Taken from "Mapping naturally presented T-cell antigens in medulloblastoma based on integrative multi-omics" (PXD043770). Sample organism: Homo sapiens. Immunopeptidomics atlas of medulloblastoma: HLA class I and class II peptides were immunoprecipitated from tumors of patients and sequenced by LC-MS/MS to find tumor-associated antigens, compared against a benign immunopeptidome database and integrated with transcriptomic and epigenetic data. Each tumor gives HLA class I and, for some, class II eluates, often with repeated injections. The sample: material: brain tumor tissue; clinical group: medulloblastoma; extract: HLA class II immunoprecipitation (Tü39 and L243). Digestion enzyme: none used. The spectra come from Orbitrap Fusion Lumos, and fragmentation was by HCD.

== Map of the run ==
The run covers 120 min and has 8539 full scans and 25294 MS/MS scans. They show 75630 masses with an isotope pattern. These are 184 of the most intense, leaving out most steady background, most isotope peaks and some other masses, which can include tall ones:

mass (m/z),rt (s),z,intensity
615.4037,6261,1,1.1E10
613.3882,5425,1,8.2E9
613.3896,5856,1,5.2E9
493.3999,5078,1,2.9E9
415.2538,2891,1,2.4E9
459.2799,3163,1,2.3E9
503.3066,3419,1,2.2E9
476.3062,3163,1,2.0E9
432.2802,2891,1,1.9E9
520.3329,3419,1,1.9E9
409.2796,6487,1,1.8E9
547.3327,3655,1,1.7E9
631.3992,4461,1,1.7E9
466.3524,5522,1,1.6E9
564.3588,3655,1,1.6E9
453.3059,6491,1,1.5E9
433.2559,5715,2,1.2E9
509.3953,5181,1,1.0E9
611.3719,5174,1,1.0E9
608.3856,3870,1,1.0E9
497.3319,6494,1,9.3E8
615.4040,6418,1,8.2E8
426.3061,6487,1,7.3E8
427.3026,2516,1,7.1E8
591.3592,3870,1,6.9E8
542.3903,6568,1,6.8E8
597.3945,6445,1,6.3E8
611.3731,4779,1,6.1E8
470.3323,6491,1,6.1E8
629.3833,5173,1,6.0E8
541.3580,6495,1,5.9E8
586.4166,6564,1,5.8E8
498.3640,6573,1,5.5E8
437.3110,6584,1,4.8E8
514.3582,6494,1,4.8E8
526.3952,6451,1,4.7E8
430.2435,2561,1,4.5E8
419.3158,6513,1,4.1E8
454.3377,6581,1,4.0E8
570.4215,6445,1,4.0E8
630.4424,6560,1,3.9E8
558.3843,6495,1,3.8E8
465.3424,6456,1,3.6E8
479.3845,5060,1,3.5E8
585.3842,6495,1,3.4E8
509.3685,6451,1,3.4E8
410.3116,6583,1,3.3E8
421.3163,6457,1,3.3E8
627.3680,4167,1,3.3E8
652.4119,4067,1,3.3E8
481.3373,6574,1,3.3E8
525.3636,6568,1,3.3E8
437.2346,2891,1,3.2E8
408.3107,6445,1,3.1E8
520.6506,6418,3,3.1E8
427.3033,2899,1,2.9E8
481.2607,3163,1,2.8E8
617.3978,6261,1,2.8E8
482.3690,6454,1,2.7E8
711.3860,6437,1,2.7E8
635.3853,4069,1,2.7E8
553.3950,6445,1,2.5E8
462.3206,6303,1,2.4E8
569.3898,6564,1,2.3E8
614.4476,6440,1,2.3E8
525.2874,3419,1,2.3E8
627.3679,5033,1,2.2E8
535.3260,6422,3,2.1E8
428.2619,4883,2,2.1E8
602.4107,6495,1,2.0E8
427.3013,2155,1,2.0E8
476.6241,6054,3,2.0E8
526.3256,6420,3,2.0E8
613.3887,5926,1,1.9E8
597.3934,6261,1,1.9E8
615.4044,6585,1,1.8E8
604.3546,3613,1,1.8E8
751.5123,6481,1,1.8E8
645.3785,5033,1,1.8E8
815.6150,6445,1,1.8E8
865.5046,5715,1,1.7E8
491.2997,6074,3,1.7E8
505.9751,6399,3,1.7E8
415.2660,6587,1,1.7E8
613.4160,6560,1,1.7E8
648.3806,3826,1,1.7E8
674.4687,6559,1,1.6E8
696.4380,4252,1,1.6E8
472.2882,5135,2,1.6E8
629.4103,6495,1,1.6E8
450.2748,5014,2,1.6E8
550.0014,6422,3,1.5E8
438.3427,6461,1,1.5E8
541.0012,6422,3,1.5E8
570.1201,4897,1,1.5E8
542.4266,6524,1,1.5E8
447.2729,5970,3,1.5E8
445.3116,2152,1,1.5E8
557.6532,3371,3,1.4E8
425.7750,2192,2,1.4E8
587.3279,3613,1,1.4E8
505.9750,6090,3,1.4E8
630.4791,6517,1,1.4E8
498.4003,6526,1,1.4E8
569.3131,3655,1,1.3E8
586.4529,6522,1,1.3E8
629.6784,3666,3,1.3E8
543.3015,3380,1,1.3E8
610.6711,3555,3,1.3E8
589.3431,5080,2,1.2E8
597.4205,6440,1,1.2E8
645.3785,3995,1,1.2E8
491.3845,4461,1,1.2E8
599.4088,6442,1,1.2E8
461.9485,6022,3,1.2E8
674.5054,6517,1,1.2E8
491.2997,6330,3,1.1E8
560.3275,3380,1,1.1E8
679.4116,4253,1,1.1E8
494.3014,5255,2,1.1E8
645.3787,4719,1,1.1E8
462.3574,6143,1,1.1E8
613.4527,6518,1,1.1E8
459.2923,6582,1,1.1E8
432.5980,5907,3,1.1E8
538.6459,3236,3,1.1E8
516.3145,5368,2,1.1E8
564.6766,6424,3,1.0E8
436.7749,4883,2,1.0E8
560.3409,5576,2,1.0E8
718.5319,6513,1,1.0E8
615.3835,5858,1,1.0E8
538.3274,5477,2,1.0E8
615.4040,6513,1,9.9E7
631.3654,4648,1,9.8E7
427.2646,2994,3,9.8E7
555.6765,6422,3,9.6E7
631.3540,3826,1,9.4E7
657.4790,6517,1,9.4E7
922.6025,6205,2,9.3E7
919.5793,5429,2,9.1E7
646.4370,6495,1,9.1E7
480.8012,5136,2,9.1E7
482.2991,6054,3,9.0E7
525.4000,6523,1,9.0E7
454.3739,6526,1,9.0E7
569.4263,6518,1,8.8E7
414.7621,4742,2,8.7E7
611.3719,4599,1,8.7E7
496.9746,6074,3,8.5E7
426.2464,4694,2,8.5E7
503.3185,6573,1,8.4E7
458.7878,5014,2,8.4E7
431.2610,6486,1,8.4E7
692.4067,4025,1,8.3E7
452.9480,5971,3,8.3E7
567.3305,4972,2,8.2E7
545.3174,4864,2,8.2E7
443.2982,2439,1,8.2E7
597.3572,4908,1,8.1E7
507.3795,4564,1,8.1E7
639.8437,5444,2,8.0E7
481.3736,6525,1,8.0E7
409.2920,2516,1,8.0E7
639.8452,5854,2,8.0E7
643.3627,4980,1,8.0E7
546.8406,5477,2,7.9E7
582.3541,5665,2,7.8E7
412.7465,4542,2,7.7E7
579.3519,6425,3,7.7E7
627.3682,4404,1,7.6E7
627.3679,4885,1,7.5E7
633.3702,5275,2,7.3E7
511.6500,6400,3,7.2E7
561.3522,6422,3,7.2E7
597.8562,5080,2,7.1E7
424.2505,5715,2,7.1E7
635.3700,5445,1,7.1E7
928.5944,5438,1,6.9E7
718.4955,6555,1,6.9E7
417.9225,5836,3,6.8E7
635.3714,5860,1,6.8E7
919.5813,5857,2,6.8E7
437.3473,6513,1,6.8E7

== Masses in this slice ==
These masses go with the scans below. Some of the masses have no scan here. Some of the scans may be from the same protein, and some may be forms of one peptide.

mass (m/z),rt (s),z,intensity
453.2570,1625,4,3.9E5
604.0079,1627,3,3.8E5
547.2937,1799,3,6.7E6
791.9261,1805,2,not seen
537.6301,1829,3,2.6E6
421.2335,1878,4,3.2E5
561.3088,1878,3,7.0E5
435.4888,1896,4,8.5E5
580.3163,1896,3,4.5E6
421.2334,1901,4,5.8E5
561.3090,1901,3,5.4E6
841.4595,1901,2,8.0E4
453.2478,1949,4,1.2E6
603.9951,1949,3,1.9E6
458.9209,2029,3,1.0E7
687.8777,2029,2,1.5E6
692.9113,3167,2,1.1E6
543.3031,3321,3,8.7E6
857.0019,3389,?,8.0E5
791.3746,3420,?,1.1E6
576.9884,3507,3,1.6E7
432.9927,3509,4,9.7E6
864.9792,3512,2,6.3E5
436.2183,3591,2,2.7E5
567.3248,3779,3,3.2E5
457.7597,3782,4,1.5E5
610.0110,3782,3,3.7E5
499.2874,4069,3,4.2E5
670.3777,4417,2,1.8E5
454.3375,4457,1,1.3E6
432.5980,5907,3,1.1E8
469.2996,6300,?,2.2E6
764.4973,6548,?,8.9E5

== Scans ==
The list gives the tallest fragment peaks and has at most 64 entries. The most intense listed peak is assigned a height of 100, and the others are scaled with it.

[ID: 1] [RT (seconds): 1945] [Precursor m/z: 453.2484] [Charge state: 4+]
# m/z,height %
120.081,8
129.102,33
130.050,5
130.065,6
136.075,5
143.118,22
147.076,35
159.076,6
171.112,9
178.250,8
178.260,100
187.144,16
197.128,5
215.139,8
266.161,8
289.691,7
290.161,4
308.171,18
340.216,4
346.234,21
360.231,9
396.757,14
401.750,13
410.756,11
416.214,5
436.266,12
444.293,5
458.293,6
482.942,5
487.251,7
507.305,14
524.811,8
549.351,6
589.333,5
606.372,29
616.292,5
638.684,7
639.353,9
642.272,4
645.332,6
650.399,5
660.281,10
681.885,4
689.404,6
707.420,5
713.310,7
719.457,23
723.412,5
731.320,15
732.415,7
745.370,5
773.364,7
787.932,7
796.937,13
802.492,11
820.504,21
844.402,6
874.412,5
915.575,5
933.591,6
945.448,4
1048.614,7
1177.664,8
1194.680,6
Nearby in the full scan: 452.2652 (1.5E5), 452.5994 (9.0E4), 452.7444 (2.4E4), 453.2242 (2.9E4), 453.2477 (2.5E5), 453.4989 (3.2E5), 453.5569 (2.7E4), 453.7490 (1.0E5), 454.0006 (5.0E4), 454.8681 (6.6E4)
Peptide candidates:
* AVHKAVLTIDEKGTEAAG [secure, 99%]
From: Alpha-1-antitrypsin (SERPINA1, P01009)
Ion assignments:
y2	147.076
b2	171.112
b3	308.171
b4	436.266
b5	507.305
b6	606.372
b7	719.457
b7++	360.231
b8	820.504
b8++	410.756
b9	933.591
b10	1048.614
b10++	524.811
b11	1177.664
b11++	589.333
b13++	681.885
b14++	732.415
b15++	796.937
y7-NH3	616.292
b3-H2O	290.161
b8-H2O	802.492
b8-H2O++	401.750
b9-H2O	915.575
b9-H2O++	458.293
b14-H2O++	723.412
b15-H2O++	787.932
a2	143.118
int. GT	159.076
int. LT-CO	187.144
int. LT-H2O	197.128
int. LT	215.139
int. HK	266.161
int. EKGT	416.214

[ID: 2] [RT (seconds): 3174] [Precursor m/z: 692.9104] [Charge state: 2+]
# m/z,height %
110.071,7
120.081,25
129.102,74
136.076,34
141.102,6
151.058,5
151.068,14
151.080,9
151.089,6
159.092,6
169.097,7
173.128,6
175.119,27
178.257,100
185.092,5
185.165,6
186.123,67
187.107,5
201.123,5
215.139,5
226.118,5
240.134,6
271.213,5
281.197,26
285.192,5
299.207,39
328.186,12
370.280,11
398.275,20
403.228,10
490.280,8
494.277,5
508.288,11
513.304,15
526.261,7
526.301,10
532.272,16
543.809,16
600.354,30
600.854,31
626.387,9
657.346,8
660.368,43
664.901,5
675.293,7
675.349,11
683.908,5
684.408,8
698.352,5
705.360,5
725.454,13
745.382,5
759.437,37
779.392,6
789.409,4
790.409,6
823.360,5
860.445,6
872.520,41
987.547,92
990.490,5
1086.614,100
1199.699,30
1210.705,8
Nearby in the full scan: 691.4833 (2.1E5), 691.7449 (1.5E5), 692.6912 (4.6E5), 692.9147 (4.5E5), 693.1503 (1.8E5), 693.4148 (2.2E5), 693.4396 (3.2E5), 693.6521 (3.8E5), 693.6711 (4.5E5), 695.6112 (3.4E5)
Peptide candidates:
* GKIVDLVKELDR [secure, 99%]
From: Alpha-1-antitrypsin (SERPINA1, P01009)
Ion assignments:
y1	175.119
y3	403.228
y4	532.272
y5	660.368
y6	759.437
y7	872.520
y8	987.547
y8++	494.277
y9	1086.614
y9++	543.809
y10	1199.699
y10++	600.354
b2	186.123
b3	299.207
b4	398.275
b5	513.304
b6	626.387
b7	725.454
b11	1210.705
b2-NH3	169.097
b3-H2O	281.197
a3	271.213
a4	370.280
precursor-H2O++	683.908
int. IVD	328.186
y10++ M+1	600.854

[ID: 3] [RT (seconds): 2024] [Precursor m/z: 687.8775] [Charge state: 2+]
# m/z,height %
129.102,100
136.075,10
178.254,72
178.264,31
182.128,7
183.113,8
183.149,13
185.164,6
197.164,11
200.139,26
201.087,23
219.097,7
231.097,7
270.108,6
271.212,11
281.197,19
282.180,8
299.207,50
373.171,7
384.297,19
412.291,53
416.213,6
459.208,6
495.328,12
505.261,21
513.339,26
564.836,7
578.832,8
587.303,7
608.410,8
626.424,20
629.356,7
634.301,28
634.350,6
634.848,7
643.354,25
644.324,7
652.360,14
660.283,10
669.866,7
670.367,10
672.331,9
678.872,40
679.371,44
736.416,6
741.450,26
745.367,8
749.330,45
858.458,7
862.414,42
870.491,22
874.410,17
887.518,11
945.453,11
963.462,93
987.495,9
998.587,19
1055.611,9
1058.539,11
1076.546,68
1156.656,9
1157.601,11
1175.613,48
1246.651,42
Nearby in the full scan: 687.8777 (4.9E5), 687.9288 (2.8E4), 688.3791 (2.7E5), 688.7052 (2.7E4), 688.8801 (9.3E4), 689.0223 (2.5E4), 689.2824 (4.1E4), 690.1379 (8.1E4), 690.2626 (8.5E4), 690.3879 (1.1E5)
Peptide candidates:
* KAVLTIDEKGTEA [secure, 99%]
From: Alpha-1-antitrypsin (SERPINA1, P01009)
Ion assignments:
y2	219.097
y5	505.261
y6	634.301
y7	749.330
y8	862.414
y9	963.462
y10	1076.546
y11	1175.613
y12	1246.651
b2	200.139
b3	299.207
b4	412.291
b5	513.339
b6	626.424
b7	741.450
b8	870.491
b9	998.587
b10	1055.611
b11	1156.656
b11++	578.832
b12++	643.354
y2-H2O	201.087
y9-H2O	945.453
y10-H2O	1058.539
y11-H2O	1157.601
b2-H2O	182.128
b2-NH3	183.113
b3-H2O	281.197
b3-NH3	282.180
b5-H2O	495.328
b6-H2O	608.410
b12-H2O++	634.350
a3	271.212
a4	384.297
precursor-H2O++	678.872
int. TE	231.097
int. DEK	373.171
int. EKGT	416.213
int. TIDE	459.208
b12-H2O++ M+1	634.848
precursor-H2O++ M+1	679.371

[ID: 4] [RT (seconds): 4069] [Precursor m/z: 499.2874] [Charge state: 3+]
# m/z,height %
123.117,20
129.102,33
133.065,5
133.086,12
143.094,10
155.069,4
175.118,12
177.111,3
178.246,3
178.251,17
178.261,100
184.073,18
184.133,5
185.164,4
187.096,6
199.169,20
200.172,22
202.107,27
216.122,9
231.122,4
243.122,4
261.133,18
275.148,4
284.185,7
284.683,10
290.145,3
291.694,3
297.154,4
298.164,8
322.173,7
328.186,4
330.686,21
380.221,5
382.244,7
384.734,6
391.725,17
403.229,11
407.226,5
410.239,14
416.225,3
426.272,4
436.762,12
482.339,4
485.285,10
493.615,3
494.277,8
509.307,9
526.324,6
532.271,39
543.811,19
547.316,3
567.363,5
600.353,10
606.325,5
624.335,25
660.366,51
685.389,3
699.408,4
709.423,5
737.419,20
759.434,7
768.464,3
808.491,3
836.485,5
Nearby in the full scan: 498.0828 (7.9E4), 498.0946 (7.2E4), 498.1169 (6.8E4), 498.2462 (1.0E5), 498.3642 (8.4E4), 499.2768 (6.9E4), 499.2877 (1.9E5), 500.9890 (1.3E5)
Relative to scan 2, this peptide measures about 111.03 Da heavier. Recurring here: that scan's y1, y3, y4, y5, y6, y8++, y9++ and y10++. Shifted by that mass: scan 2's b2 to 297.154 (b3 here), b3 to 410.239 (b4 here), b4 to 509.307 (b5 here), b5 to 624.335 (b6 here), b6 to 737.419 (b7 here).
Peptide candidates:
* (-17.03)-QGKIVDLVKELDR [secure, 99%]
From: Alpha-1-antitrypsin (SERPINA1, P01009)
Ion assignments:
y1	175.118
y2	290.145
y3	403.229
y4	532.271
y5	660.366
y5++	330.686
y6	759.434
y6++	380.221
y7++	436.762
y8++	494.277
y9++	543.811
y10++	600.353
b3	297.154
b4	410.239
b5	509.307
b6	624.335
b7	737.419
b8	836.485
b10++	547.316
y5-NH3++	322.173
b6-H2O	606.325
a4	382.244
a7	709.423
a8	808.491
precursor-NH3+++	493.615
int. IVD	328.186

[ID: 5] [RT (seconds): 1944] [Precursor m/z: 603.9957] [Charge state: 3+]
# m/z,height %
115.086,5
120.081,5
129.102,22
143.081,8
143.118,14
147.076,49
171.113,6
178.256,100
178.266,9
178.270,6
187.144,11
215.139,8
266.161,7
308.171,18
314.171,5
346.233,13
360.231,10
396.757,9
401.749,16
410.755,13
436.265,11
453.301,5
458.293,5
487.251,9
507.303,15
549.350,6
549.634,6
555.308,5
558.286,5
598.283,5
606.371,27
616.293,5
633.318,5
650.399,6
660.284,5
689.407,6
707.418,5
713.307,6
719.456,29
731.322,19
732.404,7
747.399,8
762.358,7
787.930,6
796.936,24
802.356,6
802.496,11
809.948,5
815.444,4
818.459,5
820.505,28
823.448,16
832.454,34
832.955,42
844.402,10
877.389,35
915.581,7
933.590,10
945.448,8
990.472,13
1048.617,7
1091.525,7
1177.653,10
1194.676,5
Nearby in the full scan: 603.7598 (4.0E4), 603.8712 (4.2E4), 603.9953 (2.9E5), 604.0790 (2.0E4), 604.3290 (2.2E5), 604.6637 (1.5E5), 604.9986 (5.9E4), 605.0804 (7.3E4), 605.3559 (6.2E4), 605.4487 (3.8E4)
The same neutral mass as scan 1, at another charge and at about the same time. Shared peaks include that scan's b7++, b8, b8++, b9, b10, b11, b15++ and y2.
Peptide candidates:
* AVHKAVLTIDEKGTEAAG [secure, 99%]
From: Alpha-1-antitrypsin (SERPINA1, P01009)
Ion assignments:
y2	147.076
y7	633.318
y8	762.358
y9	877.389
y10	990.472
y11	1091.525
b2	171.113
b3	308.171
b4	436.265
b5	507.303
b6	606.371
b7	719.456
b7++	360.231
b8	820.505
b8++	410.755
b9	933.590
b10	1048.617
b11	1177.653
b15++	796.936
b16++	832.454
y7-NH3	616.293
b8-H2O	802.496
b8-H2O++	401.749
b9-H2O	915.581
b9-H2O++	458.293
b15-H2O++	787.930
b16-H2O++	823.448
a2	143.118
int. AA-CO	115.086
int. AA	143.081
int. LT-CO	187.144
int. LT	215.139
int. HK	266.161
b16++ M+1	832.955

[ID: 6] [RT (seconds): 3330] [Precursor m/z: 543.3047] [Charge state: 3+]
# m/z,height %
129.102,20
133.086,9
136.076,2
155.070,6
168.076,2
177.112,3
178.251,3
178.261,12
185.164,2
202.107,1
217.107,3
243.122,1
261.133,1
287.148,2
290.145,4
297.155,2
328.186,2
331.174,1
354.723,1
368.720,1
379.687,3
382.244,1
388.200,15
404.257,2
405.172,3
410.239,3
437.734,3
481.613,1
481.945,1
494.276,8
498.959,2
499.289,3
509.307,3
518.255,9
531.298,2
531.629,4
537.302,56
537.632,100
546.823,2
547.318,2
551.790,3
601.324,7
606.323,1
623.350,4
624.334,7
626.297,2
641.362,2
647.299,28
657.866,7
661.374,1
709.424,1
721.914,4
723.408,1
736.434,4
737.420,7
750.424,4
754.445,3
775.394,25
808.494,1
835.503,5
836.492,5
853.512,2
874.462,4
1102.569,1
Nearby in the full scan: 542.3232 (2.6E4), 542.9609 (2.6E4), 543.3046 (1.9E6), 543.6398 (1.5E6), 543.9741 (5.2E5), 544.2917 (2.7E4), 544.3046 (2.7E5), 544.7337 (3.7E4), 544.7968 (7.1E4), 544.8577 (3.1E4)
Peptide candidates:
* QGKIVDLVKELDRD [secure, 99%]
From: Alpha-1-antitrypsin (SERPINA1, P01009)
Ion assignments:
y2	290.145
y3	405.172
y4	518.255
y5	647.299
y6	775.394
y6++	388.200
y7	874.462
y7++	437.734
y8++	494.276
y9	1102.569
y9++	551.790
y10++	601.324
y11++	657.866
y12++	721.914
y12+++	481.613
y13++	750.424
b6	641.362
b7	754.445
b8	853.512
y6-NH3++	379.687
b2-H2O	168.076
b3-NH3	297.155
b4-NH3	410.239
b5-NH3	509.307
b6-H2O	623.350
b6-NH3	624.334
b7-H2O	736.434
b7-NH3	737.420
b7-H2O++	368.720
b8-H2O	835.503
b8-NH3	836.492
b10-H2O++	546.823
b10-NH3++	547.318
b12-NH3++	661.374
precursor-H2O+++	537.302
precursor-NH3+++	537.632
int. IVD	328.186
y12+++ M+1	481.945

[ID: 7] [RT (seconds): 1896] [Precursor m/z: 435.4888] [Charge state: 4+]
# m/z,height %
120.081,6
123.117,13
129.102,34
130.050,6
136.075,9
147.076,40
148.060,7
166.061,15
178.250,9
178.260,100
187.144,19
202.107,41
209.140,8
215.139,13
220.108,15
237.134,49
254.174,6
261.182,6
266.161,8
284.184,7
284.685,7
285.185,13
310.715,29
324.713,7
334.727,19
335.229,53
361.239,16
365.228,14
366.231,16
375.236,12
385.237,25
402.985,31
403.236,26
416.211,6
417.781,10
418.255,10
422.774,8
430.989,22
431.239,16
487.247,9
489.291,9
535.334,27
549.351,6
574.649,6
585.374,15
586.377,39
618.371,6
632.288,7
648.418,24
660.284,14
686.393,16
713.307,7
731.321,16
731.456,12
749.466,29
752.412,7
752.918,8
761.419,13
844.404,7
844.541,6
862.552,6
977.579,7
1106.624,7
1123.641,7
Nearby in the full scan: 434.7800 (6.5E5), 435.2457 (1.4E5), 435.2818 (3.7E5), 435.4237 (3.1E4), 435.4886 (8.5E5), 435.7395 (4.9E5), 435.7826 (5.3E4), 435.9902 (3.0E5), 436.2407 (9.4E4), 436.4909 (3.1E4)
Relative to scan 1, this peptide measures about 71.04 Da lighter. The peaks in common include that scan's y2. Shifted by that mass, divided by the ion's charge: that scan's b3 to 237.134 (b2 here), b4 to 365.228 (b3 here), b6 to 535.334 (b5 here), b7 to 648.418 (b6 here), b7++ to 324.713 (b6++ here).
Peptide candidates:
* VHKAVLTIDEKGTEAAG [secure, 99%]
From: Alpha-1-antitrypsin (SERPINA1, P01009)
Ion assignments:
y2	147.076
b2	237.134
b3	365.228
b5	535.334
b6	648.418
b6++	324.713
b7	749.466
b7++	375.236
b8	862.552
b9	977.579
b9++	489.291
b10	1106.624
b14++	761.419
b4-H2O	418.255
b7-H2O	731.456
b7-H2O++	366.231
b8-H2O	844.541
b8-H2O++	422.774
b14-H2O++	752.412
a2	209.140
precursor-H2O++++	430.989
int. EKGT	416.211
precursor-H2O++++ M+1	431.239
b14-H2O++ M+1	752.918

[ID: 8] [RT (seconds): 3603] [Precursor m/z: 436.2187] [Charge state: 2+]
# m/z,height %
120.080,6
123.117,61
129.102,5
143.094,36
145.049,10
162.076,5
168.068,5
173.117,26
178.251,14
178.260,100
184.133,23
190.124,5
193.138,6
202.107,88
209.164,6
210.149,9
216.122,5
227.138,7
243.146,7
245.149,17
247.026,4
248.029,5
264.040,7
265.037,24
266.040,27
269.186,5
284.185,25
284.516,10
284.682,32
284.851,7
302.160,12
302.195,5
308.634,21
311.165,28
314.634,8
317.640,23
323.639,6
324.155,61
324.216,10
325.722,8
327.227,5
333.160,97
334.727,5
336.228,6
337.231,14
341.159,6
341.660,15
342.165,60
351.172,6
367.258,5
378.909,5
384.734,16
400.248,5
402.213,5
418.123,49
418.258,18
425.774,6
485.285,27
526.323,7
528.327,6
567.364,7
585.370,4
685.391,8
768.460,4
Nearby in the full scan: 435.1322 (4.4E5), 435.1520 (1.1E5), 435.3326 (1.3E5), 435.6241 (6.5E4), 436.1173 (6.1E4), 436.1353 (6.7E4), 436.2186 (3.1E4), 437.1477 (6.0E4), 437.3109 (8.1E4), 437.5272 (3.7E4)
Peptide candidates: unidentified

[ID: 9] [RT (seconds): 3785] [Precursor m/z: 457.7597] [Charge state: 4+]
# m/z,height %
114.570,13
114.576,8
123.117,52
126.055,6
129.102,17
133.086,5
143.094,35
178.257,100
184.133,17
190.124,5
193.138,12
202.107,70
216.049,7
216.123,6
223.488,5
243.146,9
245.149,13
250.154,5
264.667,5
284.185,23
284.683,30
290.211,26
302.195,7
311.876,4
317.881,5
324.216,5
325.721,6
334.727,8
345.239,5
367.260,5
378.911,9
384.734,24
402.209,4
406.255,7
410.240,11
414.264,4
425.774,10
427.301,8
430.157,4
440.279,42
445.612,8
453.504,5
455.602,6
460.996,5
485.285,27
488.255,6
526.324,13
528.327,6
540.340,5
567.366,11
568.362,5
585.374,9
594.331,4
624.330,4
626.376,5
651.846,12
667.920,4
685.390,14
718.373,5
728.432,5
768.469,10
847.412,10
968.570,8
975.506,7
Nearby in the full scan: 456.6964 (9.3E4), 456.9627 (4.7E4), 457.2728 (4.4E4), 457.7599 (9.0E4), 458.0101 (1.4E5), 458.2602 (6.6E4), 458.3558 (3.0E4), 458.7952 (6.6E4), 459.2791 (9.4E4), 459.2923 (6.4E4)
Compared with scan 6, this peptide measures about 200.12 Da heavier. Shifted by that mass, divided by the ion's charge: that scan's y4 to 718.373 (y6 here), y5 to 847.412 (y7 here), y6 to 975.506 (y8 here), y6++ to 488.255 (y8++ here), y8++ to 594.331 (y10++ here).
Peptide candidates:
* QGKIVDLVKELDRDTV [probable, 90%]
From: Alpha-1-antitrypsin (SERPINA1, P01009)
Ion assignments:
y6	718.373
y7	847.412
y8	975.506
y8++	488.255
y10++	594.331
y11++	651.846
b4-NH3	410.240
b6-NH3	624.330
precursor-NH3++++	453.504

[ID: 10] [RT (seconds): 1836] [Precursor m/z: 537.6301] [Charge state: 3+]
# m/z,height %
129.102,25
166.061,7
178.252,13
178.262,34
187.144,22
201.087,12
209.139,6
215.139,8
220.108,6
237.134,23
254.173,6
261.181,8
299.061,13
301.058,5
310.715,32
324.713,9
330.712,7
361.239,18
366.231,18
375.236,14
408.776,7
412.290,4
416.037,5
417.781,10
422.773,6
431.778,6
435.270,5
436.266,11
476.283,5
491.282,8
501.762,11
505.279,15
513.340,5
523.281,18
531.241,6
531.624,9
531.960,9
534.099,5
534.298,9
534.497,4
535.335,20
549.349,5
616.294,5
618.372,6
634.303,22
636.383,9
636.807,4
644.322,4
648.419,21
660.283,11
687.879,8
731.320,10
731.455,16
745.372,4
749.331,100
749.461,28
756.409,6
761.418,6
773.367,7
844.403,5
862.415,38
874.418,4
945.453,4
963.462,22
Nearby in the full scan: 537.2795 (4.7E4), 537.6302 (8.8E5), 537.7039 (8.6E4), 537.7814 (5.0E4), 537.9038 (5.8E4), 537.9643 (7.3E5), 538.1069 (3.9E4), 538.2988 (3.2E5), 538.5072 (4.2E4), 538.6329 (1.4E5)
Against scan 7, the neutral mass is about 128.06 Da lighter. Recurring here: that scan's b2, b5, b6, b6++, b7, b7++ and b14++.
Peptide candidates:
* VHKAVLTIDEKGTEA [secure, 99%]
From: Alpha-1-antitrypsin (SERPINA1, P01009)
Ion assignments:
y6	634.303
y7	749.331
y8	862.415
y9	963.462
y13++	687.879
y14++	756.409
b2	237.134
b4	436.266
b5	535.335
b6	648.419
b6++	324.713
b7	749.461
b7++	375.236
b8++	431.778
b14++	761.418
y2-H2O	201.087
y6-H2O	616.294
y7-H2O	731.320
y8-H2O	844.403
y9-H2O	945.453
b7-H2O	731.455
b7-H2O++	366.231
b8-H2O++	422.773
a2	209.139
precursor-H2O+++	531.624
int. LT-CO	187.144
int. LT	215.139
int. KAVL	412.290
precursor-H2O+++ M+1	531.960

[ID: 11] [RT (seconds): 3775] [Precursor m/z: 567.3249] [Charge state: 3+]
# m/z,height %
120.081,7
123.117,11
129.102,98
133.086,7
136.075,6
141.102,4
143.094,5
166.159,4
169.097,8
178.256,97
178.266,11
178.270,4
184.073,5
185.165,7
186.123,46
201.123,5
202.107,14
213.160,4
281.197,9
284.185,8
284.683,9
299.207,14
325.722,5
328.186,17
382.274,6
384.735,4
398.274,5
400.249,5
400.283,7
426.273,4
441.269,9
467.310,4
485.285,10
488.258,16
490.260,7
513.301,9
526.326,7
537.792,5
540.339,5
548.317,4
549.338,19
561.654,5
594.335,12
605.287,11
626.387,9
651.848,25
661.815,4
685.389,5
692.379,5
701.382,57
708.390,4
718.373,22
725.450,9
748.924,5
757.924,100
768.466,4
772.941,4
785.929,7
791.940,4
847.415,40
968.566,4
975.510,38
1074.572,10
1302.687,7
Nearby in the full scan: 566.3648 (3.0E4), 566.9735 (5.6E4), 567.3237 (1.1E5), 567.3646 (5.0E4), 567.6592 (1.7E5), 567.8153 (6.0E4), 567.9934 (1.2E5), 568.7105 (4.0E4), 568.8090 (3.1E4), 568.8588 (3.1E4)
Relative to scan 9, this peptide measures about 128.06 Da lighter. Recurring here: scan 9's y6, y7, y8, y8++, y10++ and y11++.
Peptide candidates:
* GKIVDLVKELDRDTV [secure, 99%]
From: Alpha-1-antitrypsin (SERPINA1, P01009)
Ion assignments:
y4	490.260
y5	605.287
y6	718.373
y7	847.415
y8	975.510
y8++	488.258
y9	1074.572
y9++	537.792
y10++	594.335
y11	1302.687
y11++	651.848
y12++	701.382
y13++	757.924
y14+++	548.317
b2	186.123
b3	299.207
b4	398.274
b5	513.301
b6	626.387
b7	725.450
b14++	791.940
y2-H2O	201.123
y12-H2O++	692.379
y13-H2O++	748.924
b2-NH3	169.097
b3-H2O	281.197
b3-H2O++	141.102
precursor-NH3+++	561.654
int. IV-CO	185.165
int. IV	213.160
int. IVD	328.186
int. IVDL	441.269

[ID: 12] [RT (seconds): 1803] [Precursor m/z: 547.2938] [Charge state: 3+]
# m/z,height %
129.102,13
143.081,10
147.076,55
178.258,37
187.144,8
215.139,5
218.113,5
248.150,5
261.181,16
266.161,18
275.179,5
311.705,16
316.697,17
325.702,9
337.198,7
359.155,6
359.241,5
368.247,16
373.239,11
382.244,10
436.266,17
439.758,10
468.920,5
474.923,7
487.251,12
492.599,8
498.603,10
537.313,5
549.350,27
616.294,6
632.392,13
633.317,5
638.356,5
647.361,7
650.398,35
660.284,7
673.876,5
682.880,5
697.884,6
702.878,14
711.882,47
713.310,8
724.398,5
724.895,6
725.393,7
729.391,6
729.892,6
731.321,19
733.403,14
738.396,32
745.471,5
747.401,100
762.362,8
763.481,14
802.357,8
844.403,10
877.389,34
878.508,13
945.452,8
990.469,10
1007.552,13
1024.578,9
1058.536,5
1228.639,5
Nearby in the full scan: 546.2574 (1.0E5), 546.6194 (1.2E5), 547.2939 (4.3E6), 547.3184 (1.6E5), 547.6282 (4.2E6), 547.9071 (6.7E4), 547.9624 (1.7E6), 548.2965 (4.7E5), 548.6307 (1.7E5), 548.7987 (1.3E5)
Against scan 7, this peptide measures about 99.07 Da lighter. Recurring here: scan 7's y2. Moved by the same mass, divided by the ion's charge: scan 7's b3 to 266.161 (b2 here), b5 to 436.266 (b4 here), b6 to 549.350 (b5 here), b6++ to 275.179 (b5++ here), b7 to 650.398 (b6 here).
Peptide candidates:
* HKAVLTIDEKGTEAAG [secure, 99%]
From: Alpha-1-antitrypsin (SERPINA1, P01009)
Ion assignments:
y2	147.076
y3	218.113
y7	633.317
y8	762.362
y9	877.389
y10	990.469
b2	266.161
b3	337.198
b4	436.266
b5	549.350
b5++	275.179
b6	650.398
b6++	325.702
b7	763.481
b7++	382.244
b8	878.508
b8++	439.758
b9	1007.552
b12++	647.361
b13++	711.882
b14++	747.401
y7-NH3	616.294
b2-H2O	248.150
b6-H2O	632.392
b6-H2O++	316.697
b7-H2O	745.471
b7-H2O++	373.239
b12-H2O++	638.356
b13-H2O++	702.878
b14-H2O++	738.396
int. AA	143.081
int. LT-CO	187.144
int. LT	215.139
int. GTEA	359.155

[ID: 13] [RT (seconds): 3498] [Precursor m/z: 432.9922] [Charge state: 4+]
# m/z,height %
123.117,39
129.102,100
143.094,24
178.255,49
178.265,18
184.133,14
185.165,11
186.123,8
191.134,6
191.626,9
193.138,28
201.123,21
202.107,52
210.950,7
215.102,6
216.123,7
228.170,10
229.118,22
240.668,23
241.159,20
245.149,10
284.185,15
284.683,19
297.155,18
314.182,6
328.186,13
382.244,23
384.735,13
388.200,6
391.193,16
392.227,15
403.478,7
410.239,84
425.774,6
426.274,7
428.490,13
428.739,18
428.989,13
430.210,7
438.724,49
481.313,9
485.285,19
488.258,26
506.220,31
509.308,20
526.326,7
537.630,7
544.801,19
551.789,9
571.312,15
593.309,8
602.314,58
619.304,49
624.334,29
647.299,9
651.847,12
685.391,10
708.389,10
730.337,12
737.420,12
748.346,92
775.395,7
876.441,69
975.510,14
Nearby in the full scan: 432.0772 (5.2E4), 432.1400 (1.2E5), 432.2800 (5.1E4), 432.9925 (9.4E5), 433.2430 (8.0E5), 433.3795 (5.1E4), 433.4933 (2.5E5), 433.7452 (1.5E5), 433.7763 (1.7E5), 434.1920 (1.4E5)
Against scan 9, the neutral mass is about 99.07 Da lighter. Moved by the same mass, divided by the ion's charge: scan 9's y6 to 619.304 (y5 here), y7 to 748.346 (y6 here), y8 to 876.441 (y7 here), y8++ to 438.724 (y7++ here), y10++ to 544.801 (y9++ here).
Peptide candidates:
* QGKIVDLVKELDRDT [secure, 99%]
From: Alpha-1-antitrypsin (SERPINA1, P01009)
Ion assignments:
y3	391.193
y4	506.220
y5	619.304
y6	748.346
y7	876.441
y7++	438.724
y8	975.510
y8++	488.258
y9++	544.801
y10++	602.314
y11++	651.847
y12++	708.389
b3	314.182
y6-H2O	730.337
y7-NH3++	430.210
y10-H2O++	593.309
b3-NH3	297.155
b4-NH3	410.239
b5-NH3	509.308
b6-NH3	624.334
b7-NH3	737.420
precursor-H2O++++	428.490
precursor-NH3++++	428.739
int. GK	186.123
int. DL-CO	201.123
int. VD	215.102
int. VK	228.170
int. DL	229.118
int. IVD	328.186
precursor-NH3++++ M+1	428.989

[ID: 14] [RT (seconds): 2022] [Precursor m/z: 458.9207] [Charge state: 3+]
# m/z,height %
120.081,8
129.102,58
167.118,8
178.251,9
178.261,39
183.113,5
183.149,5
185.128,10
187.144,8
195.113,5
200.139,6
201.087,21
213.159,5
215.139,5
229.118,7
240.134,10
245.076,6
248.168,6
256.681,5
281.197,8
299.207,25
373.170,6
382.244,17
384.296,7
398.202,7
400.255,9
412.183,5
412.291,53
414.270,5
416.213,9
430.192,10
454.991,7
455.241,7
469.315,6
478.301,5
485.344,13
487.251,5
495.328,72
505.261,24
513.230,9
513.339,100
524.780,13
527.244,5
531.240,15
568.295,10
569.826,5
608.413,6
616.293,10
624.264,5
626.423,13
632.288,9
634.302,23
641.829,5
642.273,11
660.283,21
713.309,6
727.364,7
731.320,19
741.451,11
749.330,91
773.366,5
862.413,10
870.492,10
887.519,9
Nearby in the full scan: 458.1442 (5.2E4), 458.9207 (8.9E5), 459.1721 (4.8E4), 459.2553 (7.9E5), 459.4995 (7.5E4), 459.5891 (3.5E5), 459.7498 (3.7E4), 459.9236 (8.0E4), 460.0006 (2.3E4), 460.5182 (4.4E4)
The same neutral mass as scan 3, in a different charge state and at about the same time. Recurring here: scan 3's b5, b6, b7, b8, y5, y6, y7 and y8.
Peptide candidates:
* KAVLTIDEKGTEA [secure, 99%]
From: Alpha-1-antitrypsin (SERPINA1, P01009)
Ion assignments:
y5	505.261
y6	634.302
y7	749.330
y8	862.413
b2	200.139
b3	299.207
b4	412.291
b5	513.339
b6	626.423
b7	741.451
b8	870.492
y2-H2O	201.087
y5-H2O	487.251
y6-H2O	616.293
y7-H2O	731.320
b2-NH3	183.113
b3-H2O	281.197
b5-H2O	495.328
b5-H2O++	248.168
b6-H2O	608.413
b11-H2O++	569.826
a4	384.296
a5	485.344
int. LT-CO	187.144
int. VL	213.159
int. LT	215.139
int. ID	229.118
int. DE	245.076
int. DEK	373.170
int. EKGT	416.213
int. DEKG	430.192

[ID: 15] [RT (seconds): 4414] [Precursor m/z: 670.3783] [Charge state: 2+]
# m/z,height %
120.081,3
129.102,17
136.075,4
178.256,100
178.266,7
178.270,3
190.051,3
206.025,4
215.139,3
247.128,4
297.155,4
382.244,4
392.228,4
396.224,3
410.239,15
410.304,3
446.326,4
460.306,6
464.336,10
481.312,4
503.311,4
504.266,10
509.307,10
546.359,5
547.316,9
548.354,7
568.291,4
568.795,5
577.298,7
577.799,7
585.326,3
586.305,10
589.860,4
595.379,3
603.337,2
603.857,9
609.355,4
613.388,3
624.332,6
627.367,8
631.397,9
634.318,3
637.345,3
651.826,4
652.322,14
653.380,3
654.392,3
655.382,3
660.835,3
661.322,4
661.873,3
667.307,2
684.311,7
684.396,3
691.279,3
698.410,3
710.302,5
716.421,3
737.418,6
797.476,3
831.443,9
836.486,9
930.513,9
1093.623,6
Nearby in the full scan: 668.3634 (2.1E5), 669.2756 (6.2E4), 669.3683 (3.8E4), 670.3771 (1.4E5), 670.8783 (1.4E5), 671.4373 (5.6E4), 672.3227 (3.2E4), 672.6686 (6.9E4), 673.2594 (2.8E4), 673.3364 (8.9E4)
Against scan 4, the neutral mass is about 156.10 Da lighter. Recurring here: that scan's b3, b4, b5, b6, b7, b8 and b10++. Moved by the same mass: that scan's y3 to 247.128 (y2 here), y5 to 504.266 (y4 here), y6 to 603.337 (y5 here).
Peptide candidates:
* (-17.03)-QGKIVDLVKELD [secure, 99%]
From: Alpha-1-antitrypsin (SERPINA1, P01009)
Ion assignments:
y2	247.128
y4	504.266
y5	603.337
y6	716.421
y7	831.443
y8	930.513
b3	297.155
b4	410.239
b5	509.307
b6	624.332
b7	737.418
b8	836.486
b10	1093.623
b10++	547.316
b11++	603.857
y5-H2O	585.326
y5-NH3	586.305
y6-H2O	698.410
b4-H2O	392.228
a4	382.244
a5	481.312

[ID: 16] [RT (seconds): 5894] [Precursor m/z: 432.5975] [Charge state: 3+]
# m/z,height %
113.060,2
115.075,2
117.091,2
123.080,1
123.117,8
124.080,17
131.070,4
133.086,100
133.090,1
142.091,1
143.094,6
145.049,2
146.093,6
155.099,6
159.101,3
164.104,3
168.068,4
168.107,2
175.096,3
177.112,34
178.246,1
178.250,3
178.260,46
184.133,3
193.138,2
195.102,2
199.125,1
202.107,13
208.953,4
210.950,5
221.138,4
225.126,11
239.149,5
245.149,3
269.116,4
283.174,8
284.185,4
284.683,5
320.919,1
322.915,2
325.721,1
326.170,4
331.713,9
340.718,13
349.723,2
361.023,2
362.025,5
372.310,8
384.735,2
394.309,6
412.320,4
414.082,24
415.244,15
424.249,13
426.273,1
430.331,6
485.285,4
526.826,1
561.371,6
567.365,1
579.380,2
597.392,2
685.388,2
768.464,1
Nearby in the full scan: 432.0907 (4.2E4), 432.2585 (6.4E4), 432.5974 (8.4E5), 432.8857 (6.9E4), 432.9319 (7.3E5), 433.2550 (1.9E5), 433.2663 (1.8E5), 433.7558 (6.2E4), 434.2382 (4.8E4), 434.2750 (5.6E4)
Peptide candidates: no reliable match

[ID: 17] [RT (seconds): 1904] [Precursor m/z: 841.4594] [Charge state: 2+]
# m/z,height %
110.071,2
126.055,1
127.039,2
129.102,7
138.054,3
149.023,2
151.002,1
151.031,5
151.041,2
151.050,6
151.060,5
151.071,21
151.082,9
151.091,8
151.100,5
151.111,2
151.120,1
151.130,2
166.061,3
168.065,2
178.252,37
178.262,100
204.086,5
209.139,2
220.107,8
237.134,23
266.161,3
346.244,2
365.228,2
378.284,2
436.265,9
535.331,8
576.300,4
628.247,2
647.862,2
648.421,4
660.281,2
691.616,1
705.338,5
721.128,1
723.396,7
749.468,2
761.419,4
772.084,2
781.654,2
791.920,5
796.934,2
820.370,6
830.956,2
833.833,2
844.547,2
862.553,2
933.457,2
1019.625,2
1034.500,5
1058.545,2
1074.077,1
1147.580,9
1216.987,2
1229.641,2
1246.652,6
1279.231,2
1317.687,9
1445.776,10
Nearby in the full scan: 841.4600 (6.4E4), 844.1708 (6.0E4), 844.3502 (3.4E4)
Compared with scan 7, the neutral mass is about 57.02 Da lighter. Shared peaks include that scan's b2, b3, b5, b6, b7, b8 and b14++.
Peptide candidates:
* VHKAVLTIDEKGTEAA [secure, 99%]
From: Alpha-1-antitrypsin (SERPINA1, P01009)
Ion assignments:
y6	576.300
y7	705.338
y8	820.370
y9	933.457
y10	1034.500
y11	1147.580
y12	1246.652
y13	1317.687
y14	1445.776
y14++	723.396
y15++	791.920
b2	237.134
b3	365.228
b4	436.265
b5	535.331
b6	648.421
b7	749.468
b8	862.553
b14++	761.419
b15++	796.934
y12-NH3	1229.641
b8-H2O	844.547
a2	209.139
imm. H	110.071

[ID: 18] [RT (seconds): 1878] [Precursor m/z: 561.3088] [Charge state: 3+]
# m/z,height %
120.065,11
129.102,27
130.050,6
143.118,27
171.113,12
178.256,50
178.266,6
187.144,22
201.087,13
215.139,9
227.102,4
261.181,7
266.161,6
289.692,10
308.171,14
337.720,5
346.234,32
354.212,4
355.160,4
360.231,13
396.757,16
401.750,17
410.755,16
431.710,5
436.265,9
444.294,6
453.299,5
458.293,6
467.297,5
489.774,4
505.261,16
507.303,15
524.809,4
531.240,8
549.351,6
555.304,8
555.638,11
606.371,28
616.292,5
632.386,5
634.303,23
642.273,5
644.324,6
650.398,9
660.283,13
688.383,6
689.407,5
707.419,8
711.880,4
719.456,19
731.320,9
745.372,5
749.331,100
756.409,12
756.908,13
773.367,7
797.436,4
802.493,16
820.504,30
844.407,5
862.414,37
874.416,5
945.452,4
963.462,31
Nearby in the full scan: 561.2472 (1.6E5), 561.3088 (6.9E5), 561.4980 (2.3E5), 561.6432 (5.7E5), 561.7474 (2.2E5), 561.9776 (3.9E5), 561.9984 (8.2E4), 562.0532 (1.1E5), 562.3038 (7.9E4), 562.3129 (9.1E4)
Compared with scan 10, this peptide measures about 71.04 Da heavier. Shared peaks include scan 10's y6, y7, y8, y9 and y14++. Shifted by that mass, divided by the ion's charge: that scan's b2 to 308.171 (b3 here), b4 to 507.303 (b5 here), b5 to 606.371 (b6 here), b6 to 719.456 (b7 here), b6++ to 360.231 (b7++ here).
Peptide candidates:
* AVHKAVLTIDEKGTEA [secure, 99%]
From: Alpha-1-antitrypsin (SERPINA1, P01009)
Ion assignments:
y5	505.261
y6	634.303
y7	749.331
y8	862.414
y8++	431.710
y9	963.462
y14++	756.409
b2	171.113
b3	308.171
b4	436.265
b5	507.303
b6	606.371
b7	719.456
b7++	360.231
b8	820.504
b8++	410.755
b9++	467.297
b10++	524.809
y2-H2O	201.087
y6-H2O	616.292
y7-H2O	731.320
y8-H2O	844.407
y9-H2O	945.452
b8-H2O	802.493
b8-H2O++	401.750
b9-H2O++	458.293
a2	143.118
precursor-H2O+++	555.304
precursor-NH3+++	555.638
int. LT-CO	187.144
int. LT	215.139
int. HK	266.161
y14++ M+1	756.908

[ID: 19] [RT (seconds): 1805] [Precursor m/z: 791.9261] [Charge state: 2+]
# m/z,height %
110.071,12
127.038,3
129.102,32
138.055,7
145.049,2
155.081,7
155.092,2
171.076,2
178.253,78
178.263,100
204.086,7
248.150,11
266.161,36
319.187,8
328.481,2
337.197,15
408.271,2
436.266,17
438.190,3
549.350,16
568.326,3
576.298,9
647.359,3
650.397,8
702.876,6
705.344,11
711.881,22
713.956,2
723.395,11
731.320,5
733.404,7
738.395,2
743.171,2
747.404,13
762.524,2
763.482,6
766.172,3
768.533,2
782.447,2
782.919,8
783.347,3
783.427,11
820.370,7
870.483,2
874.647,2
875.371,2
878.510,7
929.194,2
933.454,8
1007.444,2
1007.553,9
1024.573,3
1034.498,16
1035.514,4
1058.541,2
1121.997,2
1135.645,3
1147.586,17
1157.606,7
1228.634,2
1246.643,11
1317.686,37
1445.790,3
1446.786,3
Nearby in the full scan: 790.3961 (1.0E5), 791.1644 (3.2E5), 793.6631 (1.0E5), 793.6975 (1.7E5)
Against scan 12, the neutral mass is about 57.02 Da lighter. Shared peaks include that scan's b5, b6, b7, b8, b9, b12++, b13++ and b14++. Moved by the same mass: that scan's y7 to 576.298 (y6 here), y8 to 705.344 (y7 here), y9 to 820.370 (y8 here), y10 to 933.454 (y9 here).
Peptide candidates:
* HKAVLTIDEKGTEAA [secure, 99%]
From: Alpha-1-antitrypsin (SERPINA1, P01009)
Ion assignments:
y6	576.298
y7	705.344
y8	820.370
y9	933.454
y10	1034.498
y11	1147.586
y12	1246.643
y13	1317.686
y14	1445.790
y14++	723.395
b2	266.161
b3	337.197
b4	436.266
b5	549.350
b6	650.397
b7	763.482
b8	878.510
b9	1007.553
b10	1135.645
b10++	568.326
b12++	647.359
b13++	711.881
b14++	747.404
y12-H2O	1228.634
b2-H2O	248.150
b3-H2O	319.187
b13-H2O++	702.876
b14-H2O++	738.395
a4	408.271
precursor-H2O++	782.919
imm. H	110.071
precursor-H2O++ M+1	783.427
y14 M+1	1446.786

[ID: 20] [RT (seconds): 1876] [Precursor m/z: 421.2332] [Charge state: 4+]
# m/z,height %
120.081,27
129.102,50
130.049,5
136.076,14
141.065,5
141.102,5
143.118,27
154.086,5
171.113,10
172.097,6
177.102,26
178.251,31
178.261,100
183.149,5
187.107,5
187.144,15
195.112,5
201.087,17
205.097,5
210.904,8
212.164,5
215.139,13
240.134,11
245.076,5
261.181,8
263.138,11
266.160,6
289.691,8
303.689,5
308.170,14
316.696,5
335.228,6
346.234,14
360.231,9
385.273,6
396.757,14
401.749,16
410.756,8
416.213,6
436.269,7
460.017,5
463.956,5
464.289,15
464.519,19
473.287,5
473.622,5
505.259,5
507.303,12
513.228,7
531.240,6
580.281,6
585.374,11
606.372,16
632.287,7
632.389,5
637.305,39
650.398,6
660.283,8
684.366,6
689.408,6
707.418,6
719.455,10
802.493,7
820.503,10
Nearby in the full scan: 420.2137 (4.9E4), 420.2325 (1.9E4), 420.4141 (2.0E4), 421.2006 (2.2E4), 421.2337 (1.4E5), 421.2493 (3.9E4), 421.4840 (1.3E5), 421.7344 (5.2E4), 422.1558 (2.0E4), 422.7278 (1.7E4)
Same neutral mass as scan 18, in a different charge state and at about the same time. Shared peaks include that scan's b4, b5, b6, b7, b7++, b8, b8++ and y5.
Peptide candidates:
* AVHKAVLTIDEKGTEA [secure, 99%]
From: Alpha-1-antitrypsin (SERPINA1, P01009)
Ion assignments:
y5	505.259
b2	171.113
b3	308.170
b4	436.269
b5	507.303
b6	606.372
b6++	303.689
b7	719.455
b7++	360.231
b8	820.503
b8++	410.756
y2-H2O	201.087
b8-H2O	802.493
b8-H2O++	401.749
a2	143.118
int. EKGT	416.213

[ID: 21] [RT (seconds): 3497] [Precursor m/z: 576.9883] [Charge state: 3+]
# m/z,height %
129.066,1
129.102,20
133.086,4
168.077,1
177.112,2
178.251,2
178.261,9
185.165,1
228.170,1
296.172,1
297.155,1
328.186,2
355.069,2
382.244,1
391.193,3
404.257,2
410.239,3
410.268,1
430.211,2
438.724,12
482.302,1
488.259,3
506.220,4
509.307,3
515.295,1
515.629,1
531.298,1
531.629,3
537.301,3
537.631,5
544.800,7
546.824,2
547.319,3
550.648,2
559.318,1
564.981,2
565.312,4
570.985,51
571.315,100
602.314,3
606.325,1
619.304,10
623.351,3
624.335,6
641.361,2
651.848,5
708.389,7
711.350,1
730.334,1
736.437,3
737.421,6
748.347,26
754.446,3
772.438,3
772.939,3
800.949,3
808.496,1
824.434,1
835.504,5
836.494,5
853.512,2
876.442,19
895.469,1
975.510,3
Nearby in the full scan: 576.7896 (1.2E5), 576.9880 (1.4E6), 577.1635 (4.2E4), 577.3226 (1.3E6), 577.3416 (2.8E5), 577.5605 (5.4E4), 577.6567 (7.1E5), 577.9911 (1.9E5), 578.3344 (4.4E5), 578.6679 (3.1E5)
The same neutral mass as scan 13, in a different charge state and at about the same time. Shared peaks include scan 13's y7, y7++, y8, y8++, y9++, y10++, y11++ and y12++.
Peptide candidates:
* QGKIVDLVKELDRDT [secure, 99%]
From: Alpha-1-antitrypsin (SERPINA1, P01009)
Ion assignments:
y3	391.193
y4	506.220
y5	619.304
y6	748.347
y7	876.442
y7++	438.724
y8	975.510
y8++	488.259
y9++	544.800
y10++	602.314
y11++	651.848
y12++	708.389
y13++	772.438
y13+++	515.295
y14++	800.949
b6	641.361
b7	754.446
b8	853.512
y6-H2O	730.334
y7-NH3++	430.211
b2-H2O	168.077
b3-H2O	296.172
b3-NH3	297.155
b4-NH3	410.239
b5-NH3	509.307
b6-H2O	623.351
b6-NH3	624.335
b7-H2O	736.437
b7-NH3	737.421
b8-H2O	835.504
b8-NH3	836.494
b9-H2O++	482.302
b10-H2O++	546.824
b10-NH3++	547.319
precursor-H2O+++	570.985
precursor-NH3+++	571.315
int. VK	228.170
int. IVD	328.186
y13+++ M+1	515.629
y13++ M+1	772.939

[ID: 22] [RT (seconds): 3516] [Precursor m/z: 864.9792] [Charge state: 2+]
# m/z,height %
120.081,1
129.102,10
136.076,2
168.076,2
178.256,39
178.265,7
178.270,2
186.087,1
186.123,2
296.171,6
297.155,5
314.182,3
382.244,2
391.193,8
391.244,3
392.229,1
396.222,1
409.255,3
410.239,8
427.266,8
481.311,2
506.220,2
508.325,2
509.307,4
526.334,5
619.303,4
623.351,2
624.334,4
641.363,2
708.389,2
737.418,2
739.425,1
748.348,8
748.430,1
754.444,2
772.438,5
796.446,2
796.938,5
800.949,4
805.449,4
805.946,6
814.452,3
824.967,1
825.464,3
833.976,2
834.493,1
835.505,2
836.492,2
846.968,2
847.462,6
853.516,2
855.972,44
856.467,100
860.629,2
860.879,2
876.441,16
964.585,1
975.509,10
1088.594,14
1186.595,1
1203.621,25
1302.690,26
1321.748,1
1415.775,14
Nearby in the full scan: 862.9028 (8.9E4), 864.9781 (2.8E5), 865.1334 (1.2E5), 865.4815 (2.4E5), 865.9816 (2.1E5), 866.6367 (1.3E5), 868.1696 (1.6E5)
The same neutral mass as scan 21, at another charge and at about the same time. The peaks in common include that scan's y4, y5, y6, y7, y8, y12++, y13++ and y14++.
Peptide candidates:
* QGKIVDLVKELDRDT [secure, 99%]
From: Alpha-1-antitrypsin (SERPINA1, P01009)
Ion assignments:
y3	391.193
y4	506.220
y5	619.303
y6	748.348
y7	876.441
y8	975.509
y9	1088.594
y10	1203.621
y11	1302.690
y12	1415.775
y12++	708.389
y13++	772.438
y14++	800.949
b2	186.087
b3	314.182
b4	427.266
b5	526.334
b6	641.363
b7	754.444
b8	853.516
b14++	805.449
y10-NH3	1186.595
b2-H2O	168.076
b3-H2O	296.171
b3-NH3	297.155
b4-H2O	409.255
b4-NH3	410.239
b5-H2O	508.325
b5-NH3	509.307
b6-H2O	623.351
b6-NH3	624.334
b7-NH3	737.418
b8-H2O	835.505
b8-NH3	836.492
b9-NH3	964.585
b13-NH3++	739.425
b14-H2O++	796.446
b14-NH3++	796.938
precursor-H2O++	855.972
precursor-NH3++	856.467
int. GK	186.123
b14++ M+1	805.946

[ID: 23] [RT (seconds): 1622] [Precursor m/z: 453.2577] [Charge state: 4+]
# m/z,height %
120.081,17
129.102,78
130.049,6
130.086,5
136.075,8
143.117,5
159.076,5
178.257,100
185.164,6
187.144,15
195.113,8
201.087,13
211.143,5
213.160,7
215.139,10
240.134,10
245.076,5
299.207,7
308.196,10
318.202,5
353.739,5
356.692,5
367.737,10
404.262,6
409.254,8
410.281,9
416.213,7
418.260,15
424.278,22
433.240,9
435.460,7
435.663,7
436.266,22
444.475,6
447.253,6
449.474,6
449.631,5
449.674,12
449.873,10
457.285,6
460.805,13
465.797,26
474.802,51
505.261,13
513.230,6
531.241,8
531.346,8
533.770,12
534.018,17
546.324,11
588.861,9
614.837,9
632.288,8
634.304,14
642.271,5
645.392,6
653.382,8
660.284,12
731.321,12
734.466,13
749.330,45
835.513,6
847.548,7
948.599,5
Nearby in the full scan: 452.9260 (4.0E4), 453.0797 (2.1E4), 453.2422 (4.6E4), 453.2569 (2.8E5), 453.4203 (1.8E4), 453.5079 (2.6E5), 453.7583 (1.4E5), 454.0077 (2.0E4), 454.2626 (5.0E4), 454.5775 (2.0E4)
Relative to scan 18, this peptide measures about 128.10 Da heavier. The peaks in common include that scan's y5, y6 and y7. Moved by the same mass, divided by the ion's charge: that scan's b2 to 299.207 (b3 here), b3 to 436.266 (b4 here), b6 to 734.466 (b7 here), b7 to 847.548 (b8 here), b7++ to 424.278 (b8++ here).
Peptide candidates:
* KAVHKAVLTIDEKGTEA [secure, 99%]
From: Alpha-1-antitrypsin (SERPINA1, P01009)
Ion assignments:
y5	505.261
y6	634.304
y7	749.330
b3	299.207
b4	436.266
b6++	318.202
b7	734.466
b7++	367.737
b8	847.548
b8++	424.278
b9	948.599
b9++	474.802
b10++	531.346
b11++	588.861
b12++	653.382
y2-H2O	201.087
y7-H2O	731.321
b4-H2O	418.260
b9-H2O++	465.797
int. EKGT	416.213

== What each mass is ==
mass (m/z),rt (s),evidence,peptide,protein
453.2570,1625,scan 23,KAVHKAVLTIDEKGTEA,SERPINA1
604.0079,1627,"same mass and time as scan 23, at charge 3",KAVHKAVLTIDEKGTEA,SERPINA1
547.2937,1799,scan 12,HKAVLTIDEKGTEAAG,SERPINA1
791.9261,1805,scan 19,HKAVLTIDEKGTEAA,SERPINA1
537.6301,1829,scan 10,VHKAVLTIDEKGTEA,SERPINA1
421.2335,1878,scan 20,AVHKAVLTIDEKGTEA,SERPINA1
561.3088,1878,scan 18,AVHKAVLTIDEKGTEA,SERPINA1
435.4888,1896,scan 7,VHKAVLTIDEKGTEAAG,SERPINA1
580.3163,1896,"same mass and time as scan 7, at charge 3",VHKAVLTIDEKGTEAAG,SERPINA1
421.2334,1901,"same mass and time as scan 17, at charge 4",VHKAVLTIDEKGTEAA,SERPINA1
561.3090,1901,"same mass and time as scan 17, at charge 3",VHKAVLTIDEKGTEAA,SERPINA1
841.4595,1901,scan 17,VHKAVLTIDEKGTEAA,SERPINA1
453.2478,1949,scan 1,AVHKAVLTIDEKGTEAAG,SERPINA1
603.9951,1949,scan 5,AVHKAVLTIDEKGTEAAG,SERPINA1
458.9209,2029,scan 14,KAVLTIDEKGTEA,SERPINA1
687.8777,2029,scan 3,KAVLTIDEKGTEA,SERPINA1
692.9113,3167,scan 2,GKIVDLVKELDR,SERPINA1
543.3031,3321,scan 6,QGKIVDLVKELDRD,SERPINA1
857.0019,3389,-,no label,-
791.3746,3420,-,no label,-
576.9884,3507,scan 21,QGKIVDLVKELDRDT,SERPINA1
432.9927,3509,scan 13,QGKIVDLVKELDRDT,SERPINA1
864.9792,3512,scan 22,QGKIVDLVKELDRDT,SERPINA1
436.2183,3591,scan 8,no label,-
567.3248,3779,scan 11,GKIVDLVKELDRDTV,SERPINA1
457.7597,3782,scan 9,QGKIVDLVKELDRDTV,SERPINA1
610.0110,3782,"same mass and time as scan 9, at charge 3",QGKIVDLVKELDRDTV,SERPINA1
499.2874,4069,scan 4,(-17.03)-QGKIVDLVKELDR,SERPINA1
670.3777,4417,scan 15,(-17.03)-QGKIVDLVKELD,SERPINA1
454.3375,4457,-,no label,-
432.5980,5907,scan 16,"likely an ethoxylated polymer, one of a series with steps of C2H4O",-
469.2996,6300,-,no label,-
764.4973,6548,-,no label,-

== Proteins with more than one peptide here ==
- Scans 1, 2, 3, 4, 5, 6, 7, 9, 10, 11, 12, 13, 14, 15, 17, 18, 19, 20, 21, 22 and 23: 16 peptides of Alpha-1-antitrypsin (SERPINA1, P01009). These scans cover residues 190-205 and 355-373 of its 418 residues.